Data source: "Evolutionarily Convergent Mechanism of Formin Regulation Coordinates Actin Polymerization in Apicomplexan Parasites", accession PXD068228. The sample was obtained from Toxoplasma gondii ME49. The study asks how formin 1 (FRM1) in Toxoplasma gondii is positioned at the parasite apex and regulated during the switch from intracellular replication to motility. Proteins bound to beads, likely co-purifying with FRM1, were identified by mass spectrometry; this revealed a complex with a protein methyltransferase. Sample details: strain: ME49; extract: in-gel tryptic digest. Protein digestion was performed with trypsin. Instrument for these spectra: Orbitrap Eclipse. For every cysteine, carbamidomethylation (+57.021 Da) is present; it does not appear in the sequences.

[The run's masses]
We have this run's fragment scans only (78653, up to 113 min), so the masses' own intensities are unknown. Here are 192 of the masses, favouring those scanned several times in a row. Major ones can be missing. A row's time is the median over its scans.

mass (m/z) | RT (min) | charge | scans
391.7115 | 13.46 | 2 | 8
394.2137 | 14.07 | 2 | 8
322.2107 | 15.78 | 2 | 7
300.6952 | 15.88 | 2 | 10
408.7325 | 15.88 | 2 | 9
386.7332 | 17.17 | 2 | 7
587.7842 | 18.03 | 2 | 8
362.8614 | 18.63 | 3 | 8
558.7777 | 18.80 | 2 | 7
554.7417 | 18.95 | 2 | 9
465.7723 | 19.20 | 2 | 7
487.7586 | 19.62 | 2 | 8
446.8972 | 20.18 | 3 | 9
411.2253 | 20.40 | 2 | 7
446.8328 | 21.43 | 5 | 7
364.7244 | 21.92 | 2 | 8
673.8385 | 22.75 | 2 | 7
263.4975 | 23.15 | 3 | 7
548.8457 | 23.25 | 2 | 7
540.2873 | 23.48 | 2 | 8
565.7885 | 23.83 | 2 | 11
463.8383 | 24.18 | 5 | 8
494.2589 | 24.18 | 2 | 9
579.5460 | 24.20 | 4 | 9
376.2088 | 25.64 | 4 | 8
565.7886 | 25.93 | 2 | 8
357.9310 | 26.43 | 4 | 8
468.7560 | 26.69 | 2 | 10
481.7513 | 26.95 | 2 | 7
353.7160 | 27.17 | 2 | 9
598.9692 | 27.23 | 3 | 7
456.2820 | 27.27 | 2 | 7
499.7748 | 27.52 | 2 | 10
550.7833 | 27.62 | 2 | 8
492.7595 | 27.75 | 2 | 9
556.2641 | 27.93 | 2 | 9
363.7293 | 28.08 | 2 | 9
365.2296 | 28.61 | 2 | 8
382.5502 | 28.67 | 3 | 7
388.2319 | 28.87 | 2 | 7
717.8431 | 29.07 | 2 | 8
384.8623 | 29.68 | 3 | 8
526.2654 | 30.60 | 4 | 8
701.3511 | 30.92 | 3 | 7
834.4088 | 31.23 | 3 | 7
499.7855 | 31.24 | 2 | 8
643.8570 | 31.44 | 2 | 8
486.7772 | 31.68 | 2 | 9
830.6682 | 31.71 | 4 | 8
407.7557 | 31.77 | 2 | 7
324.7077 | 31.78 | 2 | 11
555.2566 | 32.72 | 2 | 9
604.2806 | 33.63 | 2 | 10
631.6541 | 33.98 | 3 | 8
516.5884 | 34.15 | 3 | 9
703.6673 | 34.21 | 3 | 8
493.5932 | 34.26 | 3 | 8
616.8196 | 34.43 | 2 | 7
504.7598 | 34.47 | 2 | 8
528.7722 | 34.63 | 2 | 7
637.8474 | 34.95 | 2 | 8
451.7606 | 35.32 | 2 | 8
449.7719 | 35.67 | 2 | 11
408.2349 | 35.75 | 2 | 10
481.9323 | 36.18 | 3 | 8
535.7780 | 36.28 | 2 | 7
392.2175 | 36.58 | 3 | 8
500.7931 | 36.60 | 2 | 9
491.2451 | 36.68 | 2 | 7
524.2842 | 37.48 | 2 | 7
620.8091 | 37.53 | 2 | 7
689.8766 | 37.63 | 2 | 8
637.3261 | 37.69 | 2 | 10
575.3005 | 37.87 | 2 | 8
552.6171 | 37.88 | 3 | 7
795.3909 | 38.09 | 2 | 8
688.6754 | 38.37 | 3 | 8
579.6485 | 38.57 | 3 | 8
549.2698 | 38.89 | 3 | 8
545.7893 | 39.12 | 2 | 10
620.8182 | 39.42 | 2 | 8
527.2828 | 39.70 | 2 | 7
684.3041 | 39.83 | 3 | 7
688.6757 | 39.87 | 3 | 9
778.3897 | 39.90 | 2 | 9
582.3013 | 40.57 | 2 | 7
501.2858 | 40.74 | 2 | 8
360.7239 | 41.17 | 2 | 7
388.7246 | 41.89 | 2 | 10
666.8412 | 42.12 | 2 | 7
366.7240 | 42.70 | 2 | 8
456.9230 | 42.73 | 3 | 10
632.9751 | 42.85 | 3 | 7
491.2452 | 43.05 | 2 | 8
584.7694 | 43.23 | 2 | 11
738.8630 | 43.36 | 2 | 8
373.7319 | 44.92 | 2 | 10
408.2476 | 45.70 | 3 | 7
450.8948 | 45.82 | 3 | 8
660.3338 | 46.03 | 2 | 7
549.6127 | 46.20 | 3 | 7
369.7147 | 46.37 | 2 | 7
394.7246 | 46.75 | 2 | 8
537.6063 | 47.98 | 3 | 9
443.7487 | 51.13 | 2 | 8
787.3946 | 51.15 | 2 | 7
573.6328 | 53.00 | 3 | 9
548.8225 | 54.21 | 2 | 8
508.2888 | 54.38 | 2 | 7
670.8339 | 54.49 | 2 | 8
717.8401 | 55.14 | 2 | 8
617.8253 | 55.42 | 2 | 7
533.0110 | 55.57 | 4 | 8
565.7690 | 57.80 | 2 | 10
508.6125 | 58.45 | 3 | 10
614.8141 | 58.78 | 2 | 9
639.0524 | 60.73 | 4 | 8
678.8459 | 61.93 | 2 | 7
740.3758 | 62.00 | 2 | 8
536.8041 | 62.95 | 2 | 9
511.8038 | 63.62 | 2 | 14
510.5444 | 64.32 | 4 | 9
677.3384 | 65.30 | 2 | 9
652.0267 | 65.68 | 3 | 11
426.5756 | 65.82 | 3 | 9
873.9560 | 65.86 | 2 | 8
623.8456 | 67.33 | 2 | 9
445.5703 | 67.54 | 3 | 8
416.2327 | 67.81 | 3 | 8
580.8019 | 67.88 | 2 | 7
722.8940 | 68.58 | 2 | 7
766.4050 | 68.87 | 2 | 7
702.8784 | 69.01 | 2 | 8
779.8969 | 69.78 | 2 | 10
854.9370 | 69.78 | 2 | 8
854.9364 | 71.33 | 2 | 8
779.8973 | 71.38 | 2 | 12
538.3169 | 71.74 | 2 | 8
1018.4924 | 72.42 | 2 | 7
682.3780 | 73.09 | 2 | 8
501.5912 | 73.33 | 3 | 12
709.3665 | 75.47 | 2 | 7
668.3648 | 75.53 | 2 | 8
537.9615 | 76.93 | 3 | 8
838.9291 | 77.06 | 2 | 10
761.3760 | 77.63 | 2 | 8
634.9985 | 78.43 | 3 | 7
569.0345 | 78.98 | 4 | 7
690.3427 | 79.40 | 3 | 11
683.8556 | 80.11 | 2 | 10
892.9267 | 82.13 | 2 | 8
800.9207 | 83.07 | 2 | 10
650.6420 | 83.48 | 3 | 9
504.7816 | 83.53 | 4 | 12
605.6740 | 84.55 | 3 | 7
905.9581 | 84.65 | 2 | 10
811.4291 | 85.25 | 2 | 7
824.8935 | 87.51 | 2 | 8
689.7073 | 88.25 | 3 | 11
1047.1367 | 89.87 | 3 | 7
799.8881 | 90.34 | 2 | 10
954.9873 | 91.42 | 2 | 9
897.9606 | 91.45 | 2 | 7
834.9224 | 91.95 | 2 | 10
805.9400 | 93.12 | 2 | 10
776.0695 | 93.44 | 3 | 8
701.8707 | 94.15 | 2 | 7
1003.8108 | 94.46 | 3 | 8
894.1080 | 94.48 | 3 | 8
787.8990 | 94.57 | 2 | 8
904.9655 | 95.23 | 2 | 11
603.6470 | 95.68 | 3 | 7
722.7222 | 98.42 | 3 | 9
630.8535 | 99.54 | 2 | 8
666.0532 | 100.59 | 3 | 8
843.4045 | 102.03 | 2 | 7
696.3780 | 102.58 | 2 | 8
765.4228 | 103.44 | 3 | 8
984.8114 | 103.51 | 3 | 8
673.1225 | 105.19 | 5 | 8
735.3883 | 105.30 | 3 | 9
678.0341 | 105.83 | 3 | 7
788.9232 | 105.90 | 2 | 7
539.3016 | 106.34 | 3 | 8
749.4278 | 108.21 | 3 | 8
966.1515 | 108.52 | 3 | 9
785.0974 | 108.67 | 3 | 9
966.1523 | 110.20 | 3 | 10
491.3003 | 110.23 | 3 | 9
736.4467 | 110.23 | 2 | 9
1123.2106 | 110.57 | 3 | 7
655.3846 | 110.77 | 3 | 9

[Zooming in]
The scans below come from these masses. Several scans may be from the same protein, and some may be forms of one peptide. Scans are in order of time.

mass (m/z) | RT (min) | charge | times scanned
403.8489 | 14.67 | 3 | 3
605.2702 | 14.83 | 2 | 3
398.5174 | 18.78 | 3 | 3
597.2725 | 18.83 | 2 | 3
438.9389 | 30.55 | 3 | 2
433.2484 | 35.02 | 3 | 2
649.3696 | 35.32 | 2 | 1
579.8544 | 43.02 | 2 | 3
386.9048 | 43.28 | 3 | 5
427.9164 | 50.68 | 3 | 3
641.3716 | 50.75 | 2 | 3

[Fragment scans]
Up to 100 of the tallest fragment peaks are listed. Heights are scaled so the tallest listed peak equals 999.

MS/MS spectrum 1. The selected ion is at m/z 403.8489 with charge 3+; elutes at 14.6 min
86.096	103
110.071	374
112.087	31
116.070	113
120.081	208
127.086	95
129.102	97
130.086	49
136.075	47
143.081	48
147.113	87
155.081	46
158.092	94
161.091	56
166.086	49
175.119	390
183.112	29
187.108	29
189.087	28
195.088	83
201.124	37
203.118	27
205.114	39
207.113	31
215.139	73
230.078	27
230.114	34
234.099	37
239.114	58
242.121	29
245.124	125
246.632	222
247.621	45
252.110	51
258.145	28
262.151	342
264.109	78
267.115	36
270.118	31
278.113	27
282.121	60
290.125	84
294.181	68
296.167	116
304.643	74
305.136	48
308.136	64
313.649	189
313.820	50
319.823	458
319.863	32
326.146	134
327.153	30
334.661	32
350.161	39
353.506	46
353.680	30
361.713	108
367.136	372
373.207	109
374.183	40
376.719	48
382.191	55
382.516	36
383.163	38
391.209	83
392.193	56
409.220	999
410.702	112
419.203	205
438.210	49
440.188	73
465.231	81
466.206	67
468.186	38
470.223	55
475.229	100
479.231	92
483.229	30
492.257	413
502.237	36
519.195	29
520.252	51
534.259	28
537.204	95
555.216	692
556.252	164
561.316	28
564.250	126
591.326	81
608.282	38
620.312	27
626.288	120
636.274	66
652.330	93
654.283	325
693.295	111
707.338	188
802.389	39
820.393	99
Sequences that fit:
1) STHGGDVM(+15.99)FSR (confidence 99%)
Protein: Uncharacterized protein (TGME49_309600, A0A125YR84)
Peak labels:
- 110.071: imm H
- 112.087: imm R-NH3
- 120.081: imm F
- 158.092: y1-NH3
- 161.091: a2
- 175.119: y1
- 189.087: b2
- 195.088: int(HG)
- 205.114: y3 2+
- 230.078: int(GGD)
- 239.114: int(TH)
- 245.124: y2-NH3
- 252.110: int(HGG)
- 262.151: y2
- 270.118: y4-NH3 2+
- 278.113: b6 2+
- 308.136: b3-H2O
- 326.146: b3
- 367.136: int(HGGD)
- 382.516: precursor-CH4SO 3+
- 383.163: b4
- 391.209: y3-H2O
- 392.193: y3-NH3
- 409.220: y3
- 440.188: b5
- 492.257: y4-CH4SO
- 537.204: b6-H2O
- 555.216: b6
- 556.252: y4
- 591.326: y5-CH4SO
- 626.288: a7
- 636.274: b7-H2O
- 654.283: b7
- 820.393: y8-CH4SO

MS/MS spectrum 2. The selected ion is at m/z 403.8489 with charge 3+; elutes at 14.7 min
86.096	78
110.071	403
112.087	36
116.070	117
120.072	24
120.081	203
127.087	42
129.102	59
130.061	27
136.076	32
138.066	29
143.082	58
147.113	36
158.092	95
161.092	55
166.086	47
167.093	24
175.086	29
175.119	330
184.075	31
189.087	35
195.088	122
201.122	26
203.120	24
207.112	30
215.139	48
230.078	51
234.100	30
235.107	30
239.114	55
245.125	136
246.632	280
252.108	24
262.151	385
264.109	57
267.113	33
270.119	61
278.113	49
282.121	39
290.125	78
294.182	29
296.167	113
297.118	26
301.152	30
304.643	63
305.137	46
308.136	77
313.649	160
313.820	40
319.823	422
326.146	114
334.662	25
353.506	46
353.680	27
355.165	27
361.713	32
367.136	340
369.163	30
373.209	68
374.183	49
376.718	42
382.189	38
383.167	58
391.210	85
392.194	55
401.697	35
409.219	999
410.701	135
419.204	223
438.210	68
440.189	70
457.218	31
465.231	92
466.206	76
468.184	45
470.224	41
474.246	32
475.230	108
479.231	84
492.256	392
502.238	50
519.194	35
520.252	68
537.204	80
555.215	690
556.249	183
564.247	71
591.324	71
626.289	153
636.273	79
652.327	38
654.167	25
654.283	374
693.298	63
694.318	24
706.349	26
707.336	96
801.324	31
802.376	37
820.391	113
The same precursor as scan 1 and at about the same time. Recurring here: that scan's b5, b6, b6 2+, b7, y1, y2, y3 and y4.
Sequences that fit:
1) STHGGDVM(+15.99)FSR (confidence 99%)
Protein: Uncharacterized protein (TGME49_309600, A0A125YR84)
Peak labels:
- 110.071: imm H
- 112.087: imm R-NH3
- 120.081: imm F
- 158.092: y1-NH3
- 161.092: a2
- 167.093: int(HG-CO)
- 175.119: y1
- 189.087: b2
- 195.088: int(HG)
- 207.112: int(FS-CO)
- 230.078: int(GGD)
- 235.107: int(FS)
- 239.114: int(TH)
- 245.125: y2-NH3
- 252.108: int(HGG)
- 262.151: y2
- 270.119: y4-NH3 2+
- 278.113: b6 2+
- 308.136: b3-H2O
- 326.146: b3
- 367.136: int(HGGD)
- 383.167: b4
- 391.210: y3-H2O
- 392.194: y3-NH3
- 409.219: y3
- 440.189: b5
- 492.256: y4-CH4SO
- 537.204: b6-H2O
- 555.215: b6
- 556.249: y4
- 591.324: y5-CH4SO
- 626.289: a7
- 636.273: b7-H2O
- 654.283: b7
- 706.349: y6-CH4SO
- 801.324: b8
- 820.391: y8-CH4SO

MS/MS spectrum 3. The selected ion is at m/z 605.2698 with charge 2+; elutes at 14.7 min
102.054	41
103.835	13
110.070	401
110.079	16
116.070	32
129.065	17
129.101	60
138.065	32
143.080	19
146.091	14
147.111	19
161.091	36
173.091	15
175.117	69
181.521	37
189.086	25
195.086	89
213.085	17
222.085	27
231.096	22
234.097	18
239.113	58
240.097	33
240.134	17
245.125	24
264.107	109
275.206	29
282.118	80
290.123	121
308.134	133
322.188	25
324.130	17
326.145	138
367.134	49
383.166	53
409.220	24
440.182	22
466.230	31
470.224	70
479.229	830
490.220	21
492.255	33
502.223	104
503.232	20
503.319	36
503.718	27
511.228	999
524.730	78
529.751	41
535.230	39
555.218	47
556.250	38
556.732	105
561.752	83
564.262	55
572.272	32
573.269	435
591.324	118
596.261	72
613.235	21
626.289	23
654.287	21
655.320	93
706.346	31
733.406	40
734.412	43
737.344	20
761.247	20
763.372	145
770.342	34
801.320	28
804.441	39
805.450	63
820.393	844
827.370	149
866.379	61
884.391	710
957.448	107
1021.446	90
The same neutral mass as scan 1, in a different charge state and at about the same time. The peaks in common include scan 1's b3, b4, b5, b6, b7, y1, y3 and y4.
Sequences that fit:
1) STHGGDVM(+15.99)FSR (confidence 99%)
Protein: Uncharacterized protein (TGME49_309600, A0A125YR84)
Peak labels:
- 110.070: imm H
- 161.091: a2
- 175.117: y1
- 189.086: b2
- 195.086: int(HG)
- 239.113: int(TH)
- 245.125: y2-NH3
- 308.134: b3-H2O
- 326.145: b3
- 367.134: int(HGGD)
- 383.166: b4
- 409.220: y3
- 440.182: b5
- 479.229: y9-CH4SO 2+
- 492.255: y4-CH4SO
- 502.223: y9-H2O 2+
- 511.228: y9 2+
- 529.751: y10-CH4SO 2+
- 555.218: b6
- 556.250: y4
- 561.752: y10 2+
- 573.269: precursor-CH4SO 2+
- 591.324: y5-CH4SO
- 596.261: precursor-H2O 2+
- 626.289: a7
- 654.287: b7
- 655.320: y5
- 706.346: y6-CH4SO
- 763.372: y7-CH4SO
- 770.342: y6
- 801.320: b8
- 820.393: y8-CH4SO
- 827.370: y7
- 866.379: y8-H2O
- 884.391: y8
- 957.448: y9-CH4SO
- 1021.446: y9

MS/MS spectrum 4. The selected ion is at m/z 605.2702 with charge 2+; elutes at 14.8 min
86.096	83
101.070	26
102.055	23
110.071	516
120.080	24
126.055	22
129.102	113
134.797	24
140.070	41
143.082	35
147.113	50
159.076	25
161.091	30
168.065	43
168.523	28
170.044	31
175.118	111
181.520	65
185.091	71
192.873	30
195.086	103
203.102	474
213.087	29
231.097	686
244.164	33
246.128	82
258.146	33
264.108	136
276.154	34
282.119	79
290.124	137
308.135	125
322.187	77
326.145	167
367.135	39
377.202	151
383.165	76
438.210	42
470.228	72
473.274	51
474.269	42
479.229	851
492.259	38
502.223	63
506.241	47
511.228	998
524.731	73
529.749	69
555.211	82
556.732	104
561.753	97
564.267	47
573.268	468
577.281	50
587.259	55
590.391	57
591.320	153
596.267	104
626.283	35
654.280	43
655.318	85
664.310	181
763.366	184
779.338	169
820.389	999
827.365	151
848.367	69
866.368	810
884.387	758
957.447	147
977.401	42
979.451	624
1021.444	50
Same precursor as scan 3 and at about the same time. The peaks in common include scan 3's b7, y1, y5, y7, y8, y9, y9 2+ and y10 2+.
Sequences that fit:
1) STHGGDVM(+15.99)FSR (confidence 99%)
Protein: Uncharacterized protein (TGME49_309600, A0A125YR84)
Peak labels:
- 110.071: imm H
- 120.080: imm F
- 161.091: a2
- 175.118: y1
- 308.135: b3-H2O
- 326.145: b3
- 367.135: int(HGGD)
- 383.165: b4
- 479.229: y9-CH4SO 2+
- 502.223: y9-H2O 2+
- 511.228: y9 2+
- 529.749: y10-CH4SO 2+
- 555.211: b6
- 561.753: y10 2+
- 573.268: precursor-CH4SO 2+
- 591.320: y5-CH4SO
- 596.267: precursor-H2O 2+
- 626.283: a7
- 654.280: b7
- 655.318: y5
- 763.366: y7-CH4SO
- 820.389: y8-CH4SO
- 827.365: y7
- 866.368: y8-H2O
- 884.387: y8
- 957.447: y9-CH4SO
- 1021.444: y9

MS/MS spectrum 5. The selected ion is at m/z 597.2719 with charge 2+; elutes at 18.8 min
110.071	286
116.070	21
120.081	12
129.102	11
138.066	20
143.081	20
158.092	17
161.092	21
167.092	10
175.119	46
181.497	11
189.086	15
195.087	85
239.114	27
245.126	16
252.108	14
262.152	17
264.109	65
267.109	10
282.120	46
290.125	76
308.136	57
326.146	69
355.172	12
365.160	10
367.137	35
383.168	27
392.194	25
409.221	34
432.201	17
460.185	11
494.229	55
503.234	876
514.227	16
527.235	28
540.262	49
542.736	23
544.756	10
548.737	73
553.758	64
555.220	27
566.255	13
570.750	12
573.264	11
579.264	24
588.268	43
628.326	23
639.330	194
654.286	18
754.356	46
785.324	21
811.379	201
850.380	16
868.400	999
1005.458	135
Against scan 1, the neutral mass is about 16.00 Da lighter. The peaks in common include that scan's b2, b3, b4, b6, b7, y1, y2 and y3. Moved by the same mass: that scan's y4 to 540.262.
Sequences that fit:
1) STHGGDVMFSR (confidence 99%)
Protein: Uncharacterized protein (TGME49_309600, A0A125YR84)
Peak labels:
- 110.071: imm H
- 120.081: imm F
- 158.092: y1-NH3
- 161.092: a2
- 167.092: int(HG-CO)
- 175.119: y1
- 189.086: b2
- 195.087: int(HG)
- 239.114: int(TH)
- 245.126: y2-NH3
- 252.108: int(HGG)
- 262.152: y2
- 308.136: b3-H2O
- 326.146: b3
- 355.172: a4
- 365.160: b4-H2O
- 367.137: int(HGGD)
- 383.168: b4
- 392.194: y3-NH3
- 409.221: y3
- 494.229: y9-H2O 2+
- 503.234: y9 2+
- 540.262: y4
- 544.756: y10-H2O 2+
- 553.758: y10 2+
- 555.220: b6
- 588.268: precursor-H2O 2+
- 639.330: y5
- 654.286: b7
- 754.356: y6
- 785.324: b8
- 811.379: y7
- 868.400: y8
- 1005.458: y9

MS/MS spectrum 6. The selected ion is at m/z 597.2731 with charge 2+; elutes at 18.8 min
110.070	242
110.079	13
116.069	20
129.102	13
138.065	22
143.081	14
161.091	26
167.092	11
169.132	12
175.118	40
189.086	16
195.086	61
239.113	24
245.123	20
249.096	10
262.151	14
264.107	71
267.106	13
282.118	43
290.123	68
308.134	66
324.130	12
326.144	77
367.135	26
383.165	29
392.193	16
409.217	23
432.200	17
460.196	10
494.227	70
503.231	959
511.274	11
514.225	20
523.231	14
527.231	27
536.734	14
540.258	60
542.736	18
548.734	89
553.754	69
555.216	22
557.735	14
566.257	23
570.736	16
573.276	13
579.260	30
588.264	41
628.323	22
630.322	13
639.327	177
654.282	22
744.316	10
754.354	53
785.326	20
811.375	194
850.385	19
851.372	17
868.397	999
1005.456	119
The same precursor as scan 5 and at about the same time. Shared peaks include scan 5's y4, y5, y6, y7, y8, y9, y9 2+ and y10 2+.
Sequences that fit:
1) STHGGDVMFSR (confidence 99%)
Protein: Uncharacterized protein (TGME49_309600, A0A125YR84)
Peak labels:
- 110.070: imm H
- 161.091: a2
- 167.092: int(HG-CO)
- 175.118: y1
- 189.086: b2
- 195.086: int(HG)
- 239.113: int(TH)
- 245.123: y2-NH3
- 262.151: y2
- 308.134: b3-H2O
- 326.144: b3
- 367.135: int(HGGD)
- 383.165: b4
- 392.193: y3-NH3
- 409.217: y3
- 494.227: y9-H2O 2+
- 503.231: y9 2+
- 523.231: y4-NH3
- 540.258: y4
- 553.754: y10 2+
- 555.216: b6
- 588.264: precursor-H2O 2+
- 639.327: y5
- 654.282: b7
- 754.354: y6
- 785.326: b8
- 811.375: y7
- 850.385: y8-H2O
- 851.372: y8-NH3
- 868.397: y8
- 1005.456: y9

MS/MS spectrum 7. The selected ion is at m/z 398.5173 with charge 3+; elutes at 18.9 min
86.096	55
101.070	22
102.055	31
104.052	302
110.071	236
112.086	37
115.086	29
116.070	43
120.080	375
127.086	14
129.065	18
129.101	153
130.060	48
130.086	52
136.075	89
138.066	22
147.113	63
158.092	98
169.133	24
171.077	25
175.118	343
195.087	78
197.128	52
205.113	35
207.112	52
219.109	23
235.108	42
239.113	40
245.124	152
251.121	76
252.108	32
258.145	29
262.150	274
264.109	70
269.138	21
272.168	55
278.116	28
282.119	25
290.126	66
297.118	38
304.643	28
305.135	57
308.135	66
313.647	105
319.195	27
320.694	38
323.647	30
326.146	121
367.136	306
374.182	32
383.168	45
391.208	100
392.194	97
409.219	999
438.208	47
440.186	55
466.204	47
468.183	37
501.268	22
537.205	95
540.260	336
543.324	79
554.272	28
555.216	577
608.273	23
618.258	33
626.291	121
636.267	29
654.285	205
The same neutral mass as scan 5, at another charge and at about the same time. Recurring here: scan 5's b3, b4, b6, b7, y1, y2, y3 and y4.
Sequences that fit:
1) STHGGDVMFSR (confidence 99%)
Protein: Uncharacterized protein (TGME49_309600, A0A125YR84)
Peak labels:
- 104.052: imm M
- 110.071: imm H
- 112.086: imm R-NH3
- 120.080: imm F
- 158.092: y1-NH3
- 171.077: b2-H2O
- 175.118: y1
- 195.087: int(HG)
- 205.113: y3 2+
- 207.112: int(FS-CO)
- 235.108: int(FS)
- 239.113: int(TH)
- 245.124: y2-NH3
- 252.108: int(HGG)
- 262.150: y2
- 308.135: b3-H2O
- 326.146: b3
- 367.136: int(HGGD)
- 383.168: b4
- 391.208: y3-H2O
- 392.194: y3-NH3
- 409.219: y3
- 440.186: b5
- 537.205: b6-H2O
- 540.260: y4
- 555.216: b6
- 626.291: a7
- 636.267: b7-H2O
- 654.285: b7

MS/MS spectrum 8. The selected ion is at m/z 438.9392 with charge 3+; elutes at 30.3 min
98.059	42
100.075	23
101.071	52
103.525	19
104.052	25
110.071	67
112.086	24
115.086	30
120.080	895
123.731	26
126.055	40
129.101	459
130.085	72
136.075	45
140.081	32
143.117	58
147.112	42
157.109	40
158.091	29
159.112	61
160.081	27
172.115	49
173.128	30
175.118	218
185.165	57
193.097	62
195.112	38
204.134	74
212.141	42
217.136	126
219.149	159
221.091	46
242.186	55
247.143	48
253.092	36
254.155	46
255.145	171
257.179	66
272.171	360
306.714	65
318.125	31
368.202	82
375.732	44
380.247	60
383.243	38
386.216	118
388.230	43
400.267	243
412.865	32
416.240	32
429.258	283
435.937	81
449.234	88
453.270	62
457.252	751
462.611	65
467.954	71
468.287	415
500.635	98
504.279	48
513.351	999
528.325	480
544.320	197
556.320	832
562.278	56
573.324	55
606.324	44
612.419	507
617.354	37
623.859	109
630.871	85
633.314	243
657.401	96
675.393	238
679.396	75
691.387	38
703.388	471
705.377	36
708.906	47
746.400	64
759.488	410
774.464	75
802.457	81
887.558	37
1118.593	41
Sequences that fit:
1) RAASAVFVLKPR (confidence 99%)
Protein: Uncharacterized protein (TGME49_309600, A0A125YR84)
Peak labels:
- 112.086: imm R-NH3
- 120.080: imm F
- 157.109: y1-H2O
- 158.091: y1-NH3
- 175.118: y1
- 219.149: int(VF-CO)
- 242.186: int(LK)
- 247.143: int(VF)
- 255.145: y2-NH3
- 257.179: y4 2+
- 272.171: y2
- 306.714: y5 2+
- 368.202: b4-H2O
- 380.247: y6 2+
- 383.243: y3-NH3
- 386.216: b4
- 400.267: y3
- 429.258: a5
- 457.252: b5
- 513.351: y4
- 528.325: a6
- 556.320: b6
- 612.419: y5
- 675.393: a7
- 703.388: b7
- 759.488: y6
- 774.464: a8
- 802.457: b8

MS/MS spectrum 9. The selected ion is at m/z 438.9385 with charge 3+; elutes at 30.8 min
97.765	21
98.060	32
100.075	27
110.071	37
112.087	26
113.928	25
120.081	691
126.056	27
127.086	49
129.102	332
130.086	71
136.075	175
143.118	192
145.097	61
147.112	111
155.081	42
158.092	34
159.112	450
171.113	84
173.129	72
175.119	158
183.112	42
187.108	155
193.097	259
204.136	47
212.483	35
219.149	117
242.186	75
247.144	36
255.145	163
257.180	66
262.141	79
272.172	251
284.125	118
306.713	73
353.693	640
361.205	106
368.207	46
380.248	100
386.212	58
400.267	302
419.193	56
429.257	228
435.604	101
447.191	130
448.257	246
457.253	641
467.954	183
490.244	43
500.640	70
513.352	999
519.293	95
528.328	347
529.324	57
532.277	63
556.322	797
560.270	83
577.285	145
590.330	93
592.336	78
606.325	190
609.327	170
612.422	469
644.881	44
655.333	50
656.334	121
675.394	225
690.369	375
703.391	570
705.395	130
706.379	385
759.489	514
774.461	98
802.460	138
The same precursor as scan 8. Recurring here: scan 8's y2, y3, y4, y4 2+, y5, y5 2+, y6 and y6 2+.
Sequences that fit:
1) RAASAVFVLKPR (confidence 99%)
Protein: Uncharacterized protein (TGME49_309600, A0A125YR84)
Peak labels:
- 112.087: imm R-NH3
- 120.081: imm F
- 143.118: int(AV-CO)
- 158.092: y1-NH3
- 171.113: int(AV)
- 175.119: y1
- 219.149: int(VF-CO)
- 242.186: int(LK)
- 247.144: int(VF)
- 255.145: y2-NH3
- 257.180: y4 2+
- 272.172: y2
- 306.713: y5 2+
- 368.207: b4-H2O
- 380.248: y6 2+
- 386.212: b4
- 400.267: y3
- 429.257: a5
- 457.253: b5
- 513.352: y4
- 528.328: a6
- 556.322: b6
- 612.422: y5
- 675.394: a7
- 703.391: b7
- 759.489: y6
- 774.461: a8
- 802.460: b8

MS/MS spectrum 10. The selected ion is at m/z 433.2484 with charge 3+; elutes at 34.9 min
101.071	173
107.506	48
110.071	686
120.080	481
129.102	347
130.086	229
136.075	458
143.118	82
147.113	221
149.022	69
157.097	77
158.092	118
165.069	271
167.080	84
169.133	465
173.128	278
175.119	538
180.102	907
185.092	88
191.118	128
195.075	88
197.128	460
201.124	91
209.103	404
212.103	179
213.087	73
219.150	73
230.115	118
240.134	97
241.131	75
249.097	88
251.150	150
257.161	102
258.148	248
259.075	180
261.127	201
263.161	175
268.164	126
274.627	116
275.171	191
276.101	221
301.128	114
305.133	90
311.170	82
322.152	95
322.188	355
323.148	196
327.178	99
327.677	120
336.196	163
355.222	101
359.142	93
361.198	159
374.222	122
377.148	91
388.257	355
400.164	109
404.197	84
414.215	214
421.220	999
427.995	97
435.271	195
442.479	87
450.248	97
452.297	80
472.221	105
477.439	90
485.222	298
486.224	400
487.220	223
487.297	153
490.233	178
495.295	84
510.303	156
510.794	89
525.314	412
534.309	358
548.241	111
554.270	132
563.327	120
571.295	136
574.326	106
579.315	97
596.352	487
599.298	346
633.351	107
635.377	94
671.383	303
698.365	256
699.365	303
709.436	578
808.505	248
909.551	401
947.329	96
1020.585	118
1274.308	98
Sequences that fit:
1) IM(+15.99)QTVLAHLQK (confidence 99%)
Protein: Uncharacterized protein (TGME49_309600, A0A125YR84)
Peak labels:
- 101.071: imm Q
- 110.071: imm H
- 129.102: y1-H2O
- 130.086: y1-NH3
- 147.113: y1
- 197.128: b2-CH4SO
- 257.161: y2-H2O
- 258.148: y2-NH3
- 261.127: b2
- 263.161: y4 2+
- 275.171: y2
- 322.188: int(LAH)
- 355.222: y6 2+
- 359.142: int(M(+15.99)QT-H2O)
- 377.148: int(M(+15.99)QT)
- 388.257: y3
- 435.271: int(LAHL)
- 450.248: int(AHLQ)
- 472.221: b4-H2O
- 490.233: b4
- 510.303: y9-H2O 2+
- 510.794: y9-NH3 2+
- 525.314: y4
- 571.295: b5-H2O
- 596.352: y5
- 709.436: y6
- 808.505: y7
- 909.551: y8
- 1020.585: y9-NH3
Apparently also in the isolation window: LYHANVLYM(+15.99)R, 3+, precursor 432.56. Ions: y1 175.119, b3 414.215, y3 485.222, b5 599.298, b6 698.365

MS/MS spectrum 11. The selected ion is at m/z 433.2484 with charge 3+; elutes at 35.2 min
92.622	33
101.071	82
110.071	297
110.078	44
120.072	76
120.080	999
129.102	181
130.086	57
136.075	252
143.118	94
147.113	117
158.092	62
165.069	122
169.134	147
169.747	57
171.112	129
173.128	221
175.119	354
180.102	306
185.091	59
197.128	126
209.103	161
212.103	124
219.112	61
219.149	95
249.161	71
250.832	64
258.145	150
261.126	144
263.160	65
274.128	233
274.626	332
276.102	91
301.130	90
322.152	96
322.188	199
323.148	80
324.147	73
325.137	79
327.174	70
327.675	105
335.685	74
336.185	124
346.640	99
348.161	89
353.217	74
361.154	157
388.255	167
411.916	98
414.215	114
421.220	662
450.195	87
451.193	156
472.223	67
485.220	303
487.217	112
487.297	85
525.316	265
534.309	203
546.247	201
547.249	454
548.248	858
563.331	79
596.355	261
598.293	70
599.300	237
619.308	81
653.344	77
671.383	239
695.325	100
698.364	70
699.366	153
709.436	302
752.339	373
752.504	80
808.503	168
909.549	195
The same precursor as scan 10 and at about the same time. Shared peaks include scan 10's y1, y3, y4, y4 2+, y5, y6, y7 and y8.
Sequences that fit:
1) IM(+15.99)QTVLAHLQK (confidence 99%)
Protein: Uncharacterized protein (TGME49_309600, A0A125YR84)
Peak labels:
- 101.071: imm Q
- 110.071: imm H
- 129.102: y1-H2O
- 130.086: y1-NH3
- 147.113: y1
- 197.128: b2-CH4SO
- 258.145: y2-NH3
- 261.126: b2
- 263.160: y4 2+
- 388.255: y3
- 411.916: precursor-CH4SO 3+
- 472.223: b4-H2O
- 525.316: y4
- 596.355: y5
- 709.436: y6
- 808.503: y7
- 909.549: y8

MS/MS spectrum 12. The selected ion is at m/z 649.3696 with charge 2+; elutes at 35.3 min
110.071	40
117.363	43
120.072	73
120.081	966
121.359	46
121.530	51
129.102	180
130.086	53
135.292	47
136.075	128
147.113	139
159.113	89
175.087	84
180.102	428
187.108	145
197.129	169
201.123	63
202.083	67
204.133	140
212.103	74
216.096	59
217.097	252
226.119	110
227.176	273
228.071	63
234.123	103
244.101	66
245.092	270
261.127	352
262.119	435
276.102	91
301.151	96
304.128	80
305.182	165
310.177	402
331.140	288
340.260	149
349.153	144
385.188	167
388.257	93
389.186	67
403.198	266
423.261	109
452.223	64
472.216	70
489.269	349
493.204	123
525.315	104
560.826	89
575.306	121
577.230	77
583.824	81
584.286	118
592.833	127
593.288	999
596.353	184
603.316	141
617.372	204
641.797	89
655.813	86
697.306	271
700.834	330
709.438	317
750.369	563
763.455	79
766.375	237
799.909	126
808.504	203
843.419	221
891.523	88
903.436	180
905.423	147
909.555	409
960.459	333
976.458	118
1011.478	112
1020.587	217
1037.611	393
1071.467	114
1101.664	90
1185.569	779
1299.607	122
The same neutral mass as scan 10, at another charge and at about the same time. The peaks in common include scan 10's b2, y1, y3, y4, y5, y6, y7 and y8.
Sequences that fit:
1) IM(+15.99)QTVLAHLQK (confidence 99%)
Protein: Uncharacterized protein (TGME49_309600, A0A125YR84)
Peak labels:
- 110.071: imm H
- 129.102: y1-H2O
- 130.086: y1-NH3
- 147.113: y1
- 197.129: b2-CH4SO
- 261.127: b2
- 388.257: y3
- 389.186: b3
- 525.315: y4
- 560.826: y10-CH4SO 2+
- 583.824: y10-H2O 2+
- 592.833: y10 2+
- 596.353: y5
- 617.372: precursor-CH4SO 2+
- 709.438: y6
- 808.504: y7
- 909.555: y8
- 1020.587: y9-NH3
- 1037.611: y9

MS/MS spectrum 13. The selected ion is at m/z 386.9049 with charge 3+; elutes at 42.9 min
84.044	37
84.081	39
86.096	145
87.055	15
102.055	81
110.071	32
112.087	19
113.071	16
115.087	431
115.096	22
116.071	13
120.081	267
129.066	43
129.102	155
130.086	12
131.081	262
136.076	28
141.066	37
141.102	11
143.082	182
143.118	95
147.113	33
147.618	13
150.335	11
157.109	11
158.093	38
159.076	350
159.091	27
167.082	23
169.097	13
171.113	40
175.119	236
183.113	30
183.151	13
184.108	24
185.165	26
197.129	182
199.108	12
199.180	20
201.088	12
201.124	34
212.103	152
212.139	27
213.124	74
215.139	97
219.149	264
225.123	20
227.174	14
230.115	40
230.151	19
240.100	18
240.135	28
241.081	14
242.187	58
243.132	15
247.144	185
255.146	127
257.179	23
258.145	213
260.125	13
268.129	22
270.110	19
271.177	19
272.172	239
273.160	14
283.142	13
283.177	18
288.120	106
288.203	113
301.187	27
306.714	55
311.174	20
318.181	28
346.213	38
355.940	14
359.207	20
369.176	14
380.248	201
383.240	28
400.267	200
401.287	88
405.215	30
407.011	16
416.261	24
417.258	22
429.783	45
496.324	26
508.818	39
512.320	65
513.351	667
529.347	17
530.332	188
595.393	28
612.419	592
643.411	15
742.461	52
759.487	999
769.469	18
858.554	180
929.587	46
Against scan 9, the neutral mass is about 156.10 Da lighter. The peaks in common include scan 9's y2, y3, y4, y4 2+, y5, y5 2+, y6 and y6 2+. Moved by the same mass: scan 9's b4 to 230.115 (b3 here).
Sequences that fit:
1) AASAVFVLKPR (confidence 99%)
Protein: Uncharacterized protein (TGME49_309600, A0A125YR84)
Peak labels:
- 84.081: imm K-NH3
- 86.096: imm L/I
- 112.087: imm R-NH3
- 115.087: a2
- 120.081: imm F
- 131.081: int(AS-CO)
- 141.066: int(AS-H2O)
- 143.082: b2
- 143.118: int(AV-CO)
- 157.109: y1-H2O
- 158.093: y1-NH3
- 159.076: int(AS)
- 171.113: int(AV)
- 175.119: y1
- 212.103: b3-H2O
- 219.149: int(VF-CO)
- 230.115: b3
- 240.135: int(SAV-H2O)
- 242.187: int(LK)
- 247.144: int(VF)
- 255.146: y2-NH3
- 257.179: y4 2+
- 258.145: int(SAV)
- 272.172: y2
- 283.142: b4-H2O
- 306.714: y5 2+
- 318.181: int(AVF)
- 346.213: int(VFV)
- 380.248: y6 2+
- 383.240: y3-NH3
- 400.267: y3
- 405.215: int(SAVF)
- 429.783: y7 2+
- 496.324: y4-NH3
- 508.818: y9 2+
- 513.351: y4
- 595.393: y5-NH3
- 612.419: y5
- 742.461: y6-NH3
- 759.487: y6
- 858.554: y7
- 929.587: y8

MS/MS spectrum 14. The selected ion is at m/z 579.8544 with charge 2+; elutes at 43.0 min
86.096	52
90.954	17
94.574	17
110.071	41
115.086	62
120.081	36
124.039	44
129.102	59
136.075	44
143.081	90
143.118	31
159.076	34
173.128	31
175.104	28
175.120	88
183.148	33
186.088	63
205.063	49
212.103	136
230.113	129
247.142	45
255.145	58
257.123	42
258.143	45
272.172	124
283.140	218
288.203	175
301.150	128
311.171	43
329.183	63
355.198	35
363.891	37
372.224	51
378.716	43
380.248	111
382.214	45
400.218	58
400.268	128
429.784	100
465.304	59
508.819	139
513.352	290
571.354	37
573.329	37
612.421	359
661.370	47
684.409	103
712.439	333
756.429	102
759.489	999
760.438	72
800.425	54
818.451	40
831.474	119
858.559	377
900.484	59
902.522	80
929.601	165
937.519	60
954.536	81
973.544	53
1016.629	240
Same neutral mass as scan 13, at another charge and at about the same time. Recurring here: scan 13's y4, y5, y6, y6 2+, y7, y7 2+, y8 and y9 2+.
Sequences that fit:
1) AASAVFVLKPR (confidence 99%)
Protein: Uncharacterized protein (TGME49_309600, A0A125YR84)
Peak labels:
- 86.096: imm L/I
- 115.086: a2
- 120.081: imm F
- 143.081: b2
- 159.076: int(AS)
- 175.120: y1
- 212.103: b3-H2O
- 230.113: b3
- 255.145: y2-NH3
- 258.143: int(SAV)
- 272.172: y2
- 283.140: b4-H2O
- 301.150: b4
- 329.183: int(ASAV)
- 372.224: a5
- 380.248: y6 2+
- 382.214: b5-H2O
- 400.218: b5
- 400.268: y3
- 429.784: y7 2+
- 465.304: y8 2+
- 508.819: y9 2+
- 513.352: y4
- 612.421: y5
- 759.489: y6
- 858.559: y7
- 929.601: y8
- 1016.629: y9

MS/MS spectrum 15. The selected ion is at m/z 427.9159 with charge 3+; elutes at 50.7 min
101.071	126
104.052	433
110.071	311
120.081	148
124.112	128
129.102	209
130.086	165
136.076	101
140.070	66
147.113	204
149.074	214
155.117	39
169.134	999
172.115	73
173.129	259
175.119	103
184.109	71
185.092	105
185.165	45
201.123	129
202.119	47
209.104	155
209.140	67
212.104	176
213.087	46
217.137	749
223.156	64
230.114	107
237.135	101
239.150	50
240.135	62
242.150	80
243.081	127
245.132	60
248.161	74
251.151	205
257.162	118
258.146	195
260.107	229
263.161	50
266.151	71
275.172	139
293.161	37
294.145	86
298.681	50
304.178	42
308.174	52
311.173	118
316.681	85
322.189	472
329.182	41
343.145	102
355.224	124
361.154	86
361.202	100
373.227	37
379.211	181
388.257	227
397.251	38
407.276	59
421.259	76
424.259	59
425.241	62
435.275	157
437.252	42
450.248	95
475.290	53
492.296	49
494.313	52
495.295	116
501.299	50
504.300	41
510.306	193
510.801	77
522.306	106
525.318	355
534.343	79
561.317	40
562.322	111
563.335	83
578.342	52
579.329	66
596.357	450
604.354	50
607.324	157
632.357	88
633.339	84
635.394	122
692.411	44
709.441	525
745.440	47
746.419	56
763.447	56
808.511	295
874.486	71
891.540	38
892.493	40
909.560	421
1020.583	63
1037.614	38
Against scan 10, the neutral mass is about 16.00 Da lighter. Recurring here: scan 10's y3, y4, y4 2+, y5, y6, y6 2+, y7 and y8. Shifted by that mass: scan 10's b2 to 245.132.
Sequences that fit:
1) IMQTVLAHLQK (confidence 99%)
Protein: Uncharacterized protein (TGME49_309600, A0A125YR84)
Peak labels:
- 101.071: imm Q
- 104.052: imm M
- 110.071: imm H
- 129.102: y1-H2O
- 130.086: y1-NH3
- 147.113: y1
- 217.137: a2
- 245.132: b2
- 257.162: y2-H2O
- 258.146: y2-NH3
- 263.161: y4 2+
- 275.172: y2
- 298.681: y5 2+
- 311.173: int(QTV-H2O)
- 322.189: int(LAH)
- 329.182: int(QTV)
- 343.145: int(MQT-H2O)
- 355.224: y6 2+
- 361.154: int(MQT)
- 379.211: int(HLQ)
- 388.257: y3
- 421.259: int(VLAH)
- 435.275: int(LAHL)
- 450.248: int(AHLQ)
- 495.295: b9-H2O 2+
- 504.300: b9 2+
- 510.306: y9-H2O 2+
- 510.801: y9-NH3 2+
- 525.318: y4
- 579.329: y5-NH3
- 596.357: y5
- 692.411: y6-NH3
- 709.441: y6
- 808.511: y7
- 891.540: y8-H2O
- 909.560: y8
- 1020.583: y9-NH3
- 1037.614: y9

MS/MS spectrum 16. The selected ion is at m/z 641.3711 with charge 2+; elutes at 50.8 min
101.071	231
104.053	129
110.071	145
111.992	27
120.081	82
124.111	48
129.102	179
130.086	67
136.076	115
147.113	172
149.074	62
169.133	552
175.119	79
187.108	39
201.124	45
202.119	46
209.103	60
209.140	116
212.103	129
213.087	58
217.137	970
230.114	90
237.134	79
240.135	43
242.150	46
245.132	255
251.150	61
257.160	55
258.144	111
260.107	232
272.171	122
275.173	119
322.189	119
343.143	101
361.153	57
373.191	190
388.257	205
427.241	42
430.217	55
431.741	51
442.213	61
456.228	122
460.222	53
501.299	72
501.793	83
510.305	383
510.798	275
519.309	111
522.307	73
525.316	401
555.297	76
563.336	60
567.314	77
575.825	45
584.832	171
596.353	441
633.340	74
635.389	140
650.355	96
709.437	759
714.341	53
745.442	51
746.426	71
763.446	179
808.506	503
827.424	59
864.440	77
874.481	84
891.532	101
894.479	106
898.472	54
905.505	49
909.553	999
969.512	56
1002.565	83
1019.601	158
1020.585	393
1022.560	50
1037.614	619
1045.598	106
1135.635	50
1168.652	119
Same neutral mass as scan 15, at another charge and at about the same time. The peaks in common include scan 15's y2, y3, y4, y5, y6, y7, y8 and y9.
Sequences that fit:
1) IMQTVLAHLQK (confidence 99%)
Protein: Uncharacterized protein (TGME49_309600, A0A125YR84)
Peak labels:
- 101.071: imm Q
- 104.053: imm M
- 110.071: imm H
- 129.102: y1-H2O
- 130.086: y1-NH3
- 147.113: y1
- 201.124: int(TV)
- 202.119: int(QT-CO)
- 209.103: int(AH)
- 212.103: int(QT-H2O)
- 217.137: a2
- 230.114: int(QT)
- 242.150: int(LQ)
- 245.132: b2
- 251.150: int(HL)
- 257.160: y2-H2O
- 258.144: y2-NH3
- 260.107: int(MQ)
- 275.173: y2
- 322.189: int(LAH)
- 343.143: int(MQT-H2O)
- 361.153: int(MQT)
- 373.191: b3
- 388.257: y3
- 456.228: b4-H2O
- 460.222: int(MQTV)
- 510.305: y9-H2O 2+
- 510.798: y9-NH3 2+
- 519.309: y9 2+
- 525.316: y4
- 555.297: b5-H2O
- 575.825: y10-H2O 2+
- 584.832: y10 2+
- 596.353: y5
- 709.437: y6
- 808.506: y7
- 894.479: b8
- 909.553: y8
- 1019.601: y9-H2O
- 1020.585: y9-NH3
- 1037.614: y9
- 1135.635: b10
- 1168.652: y10

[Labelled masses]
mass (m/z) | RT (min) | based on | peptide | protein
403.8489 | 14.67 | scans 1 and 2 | STHGGDVM(+15.99)FSR | Uncharacterized protein (A0A125YR84)
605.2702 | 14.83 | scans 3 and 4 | STHGGDVM(+15.99)FSR | Uncharacterized protein (A0A125YR84)
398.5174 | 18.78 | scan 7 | STHGGDVMFSR | Uncharacterized protein (A0A125YR84)
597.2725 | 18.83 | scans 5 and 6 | STHGGDVMFSR | Uncharacterized protein (A0A125YR84)
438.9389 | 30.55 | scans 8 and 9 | RAASAVFVLKPR | Uncharacterized protein (A0A125YR84)
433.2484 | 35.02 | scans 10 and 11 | IM(+15.99)QTVLAHLQK | Uncharacterized protein (A0A125YR84)
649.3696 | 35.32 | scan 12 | IM(+15.99)QTVLAHLQK | Uncharacterized protein (A0A125YR84)
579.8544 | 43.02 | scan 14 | AASAVFVLKPR | Uncharacterized protein (A0A125YR84)
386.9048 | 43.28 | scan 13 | AASAVFVLKPR | Uncharacterized protein (A0A125YR84)
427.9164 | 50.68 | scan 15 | IMQTVLAHLQK | Uncharacterized protein (A0A125YR84)
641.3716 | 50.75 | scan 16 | IMQTVLAHLQK | Uncharacterized protein (A0A125YR84)

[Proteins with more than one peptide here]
- Scans 1, 2, 3, 4, 5, 6, 7, 8, 9, 10, 11, 12, 13, 14, 15 and 16: 4 peptides of Uncharacterized protein (TGME49_309600, A0A125YR84). These scans cover residues 603-613 and 643-665 of its 960 residues.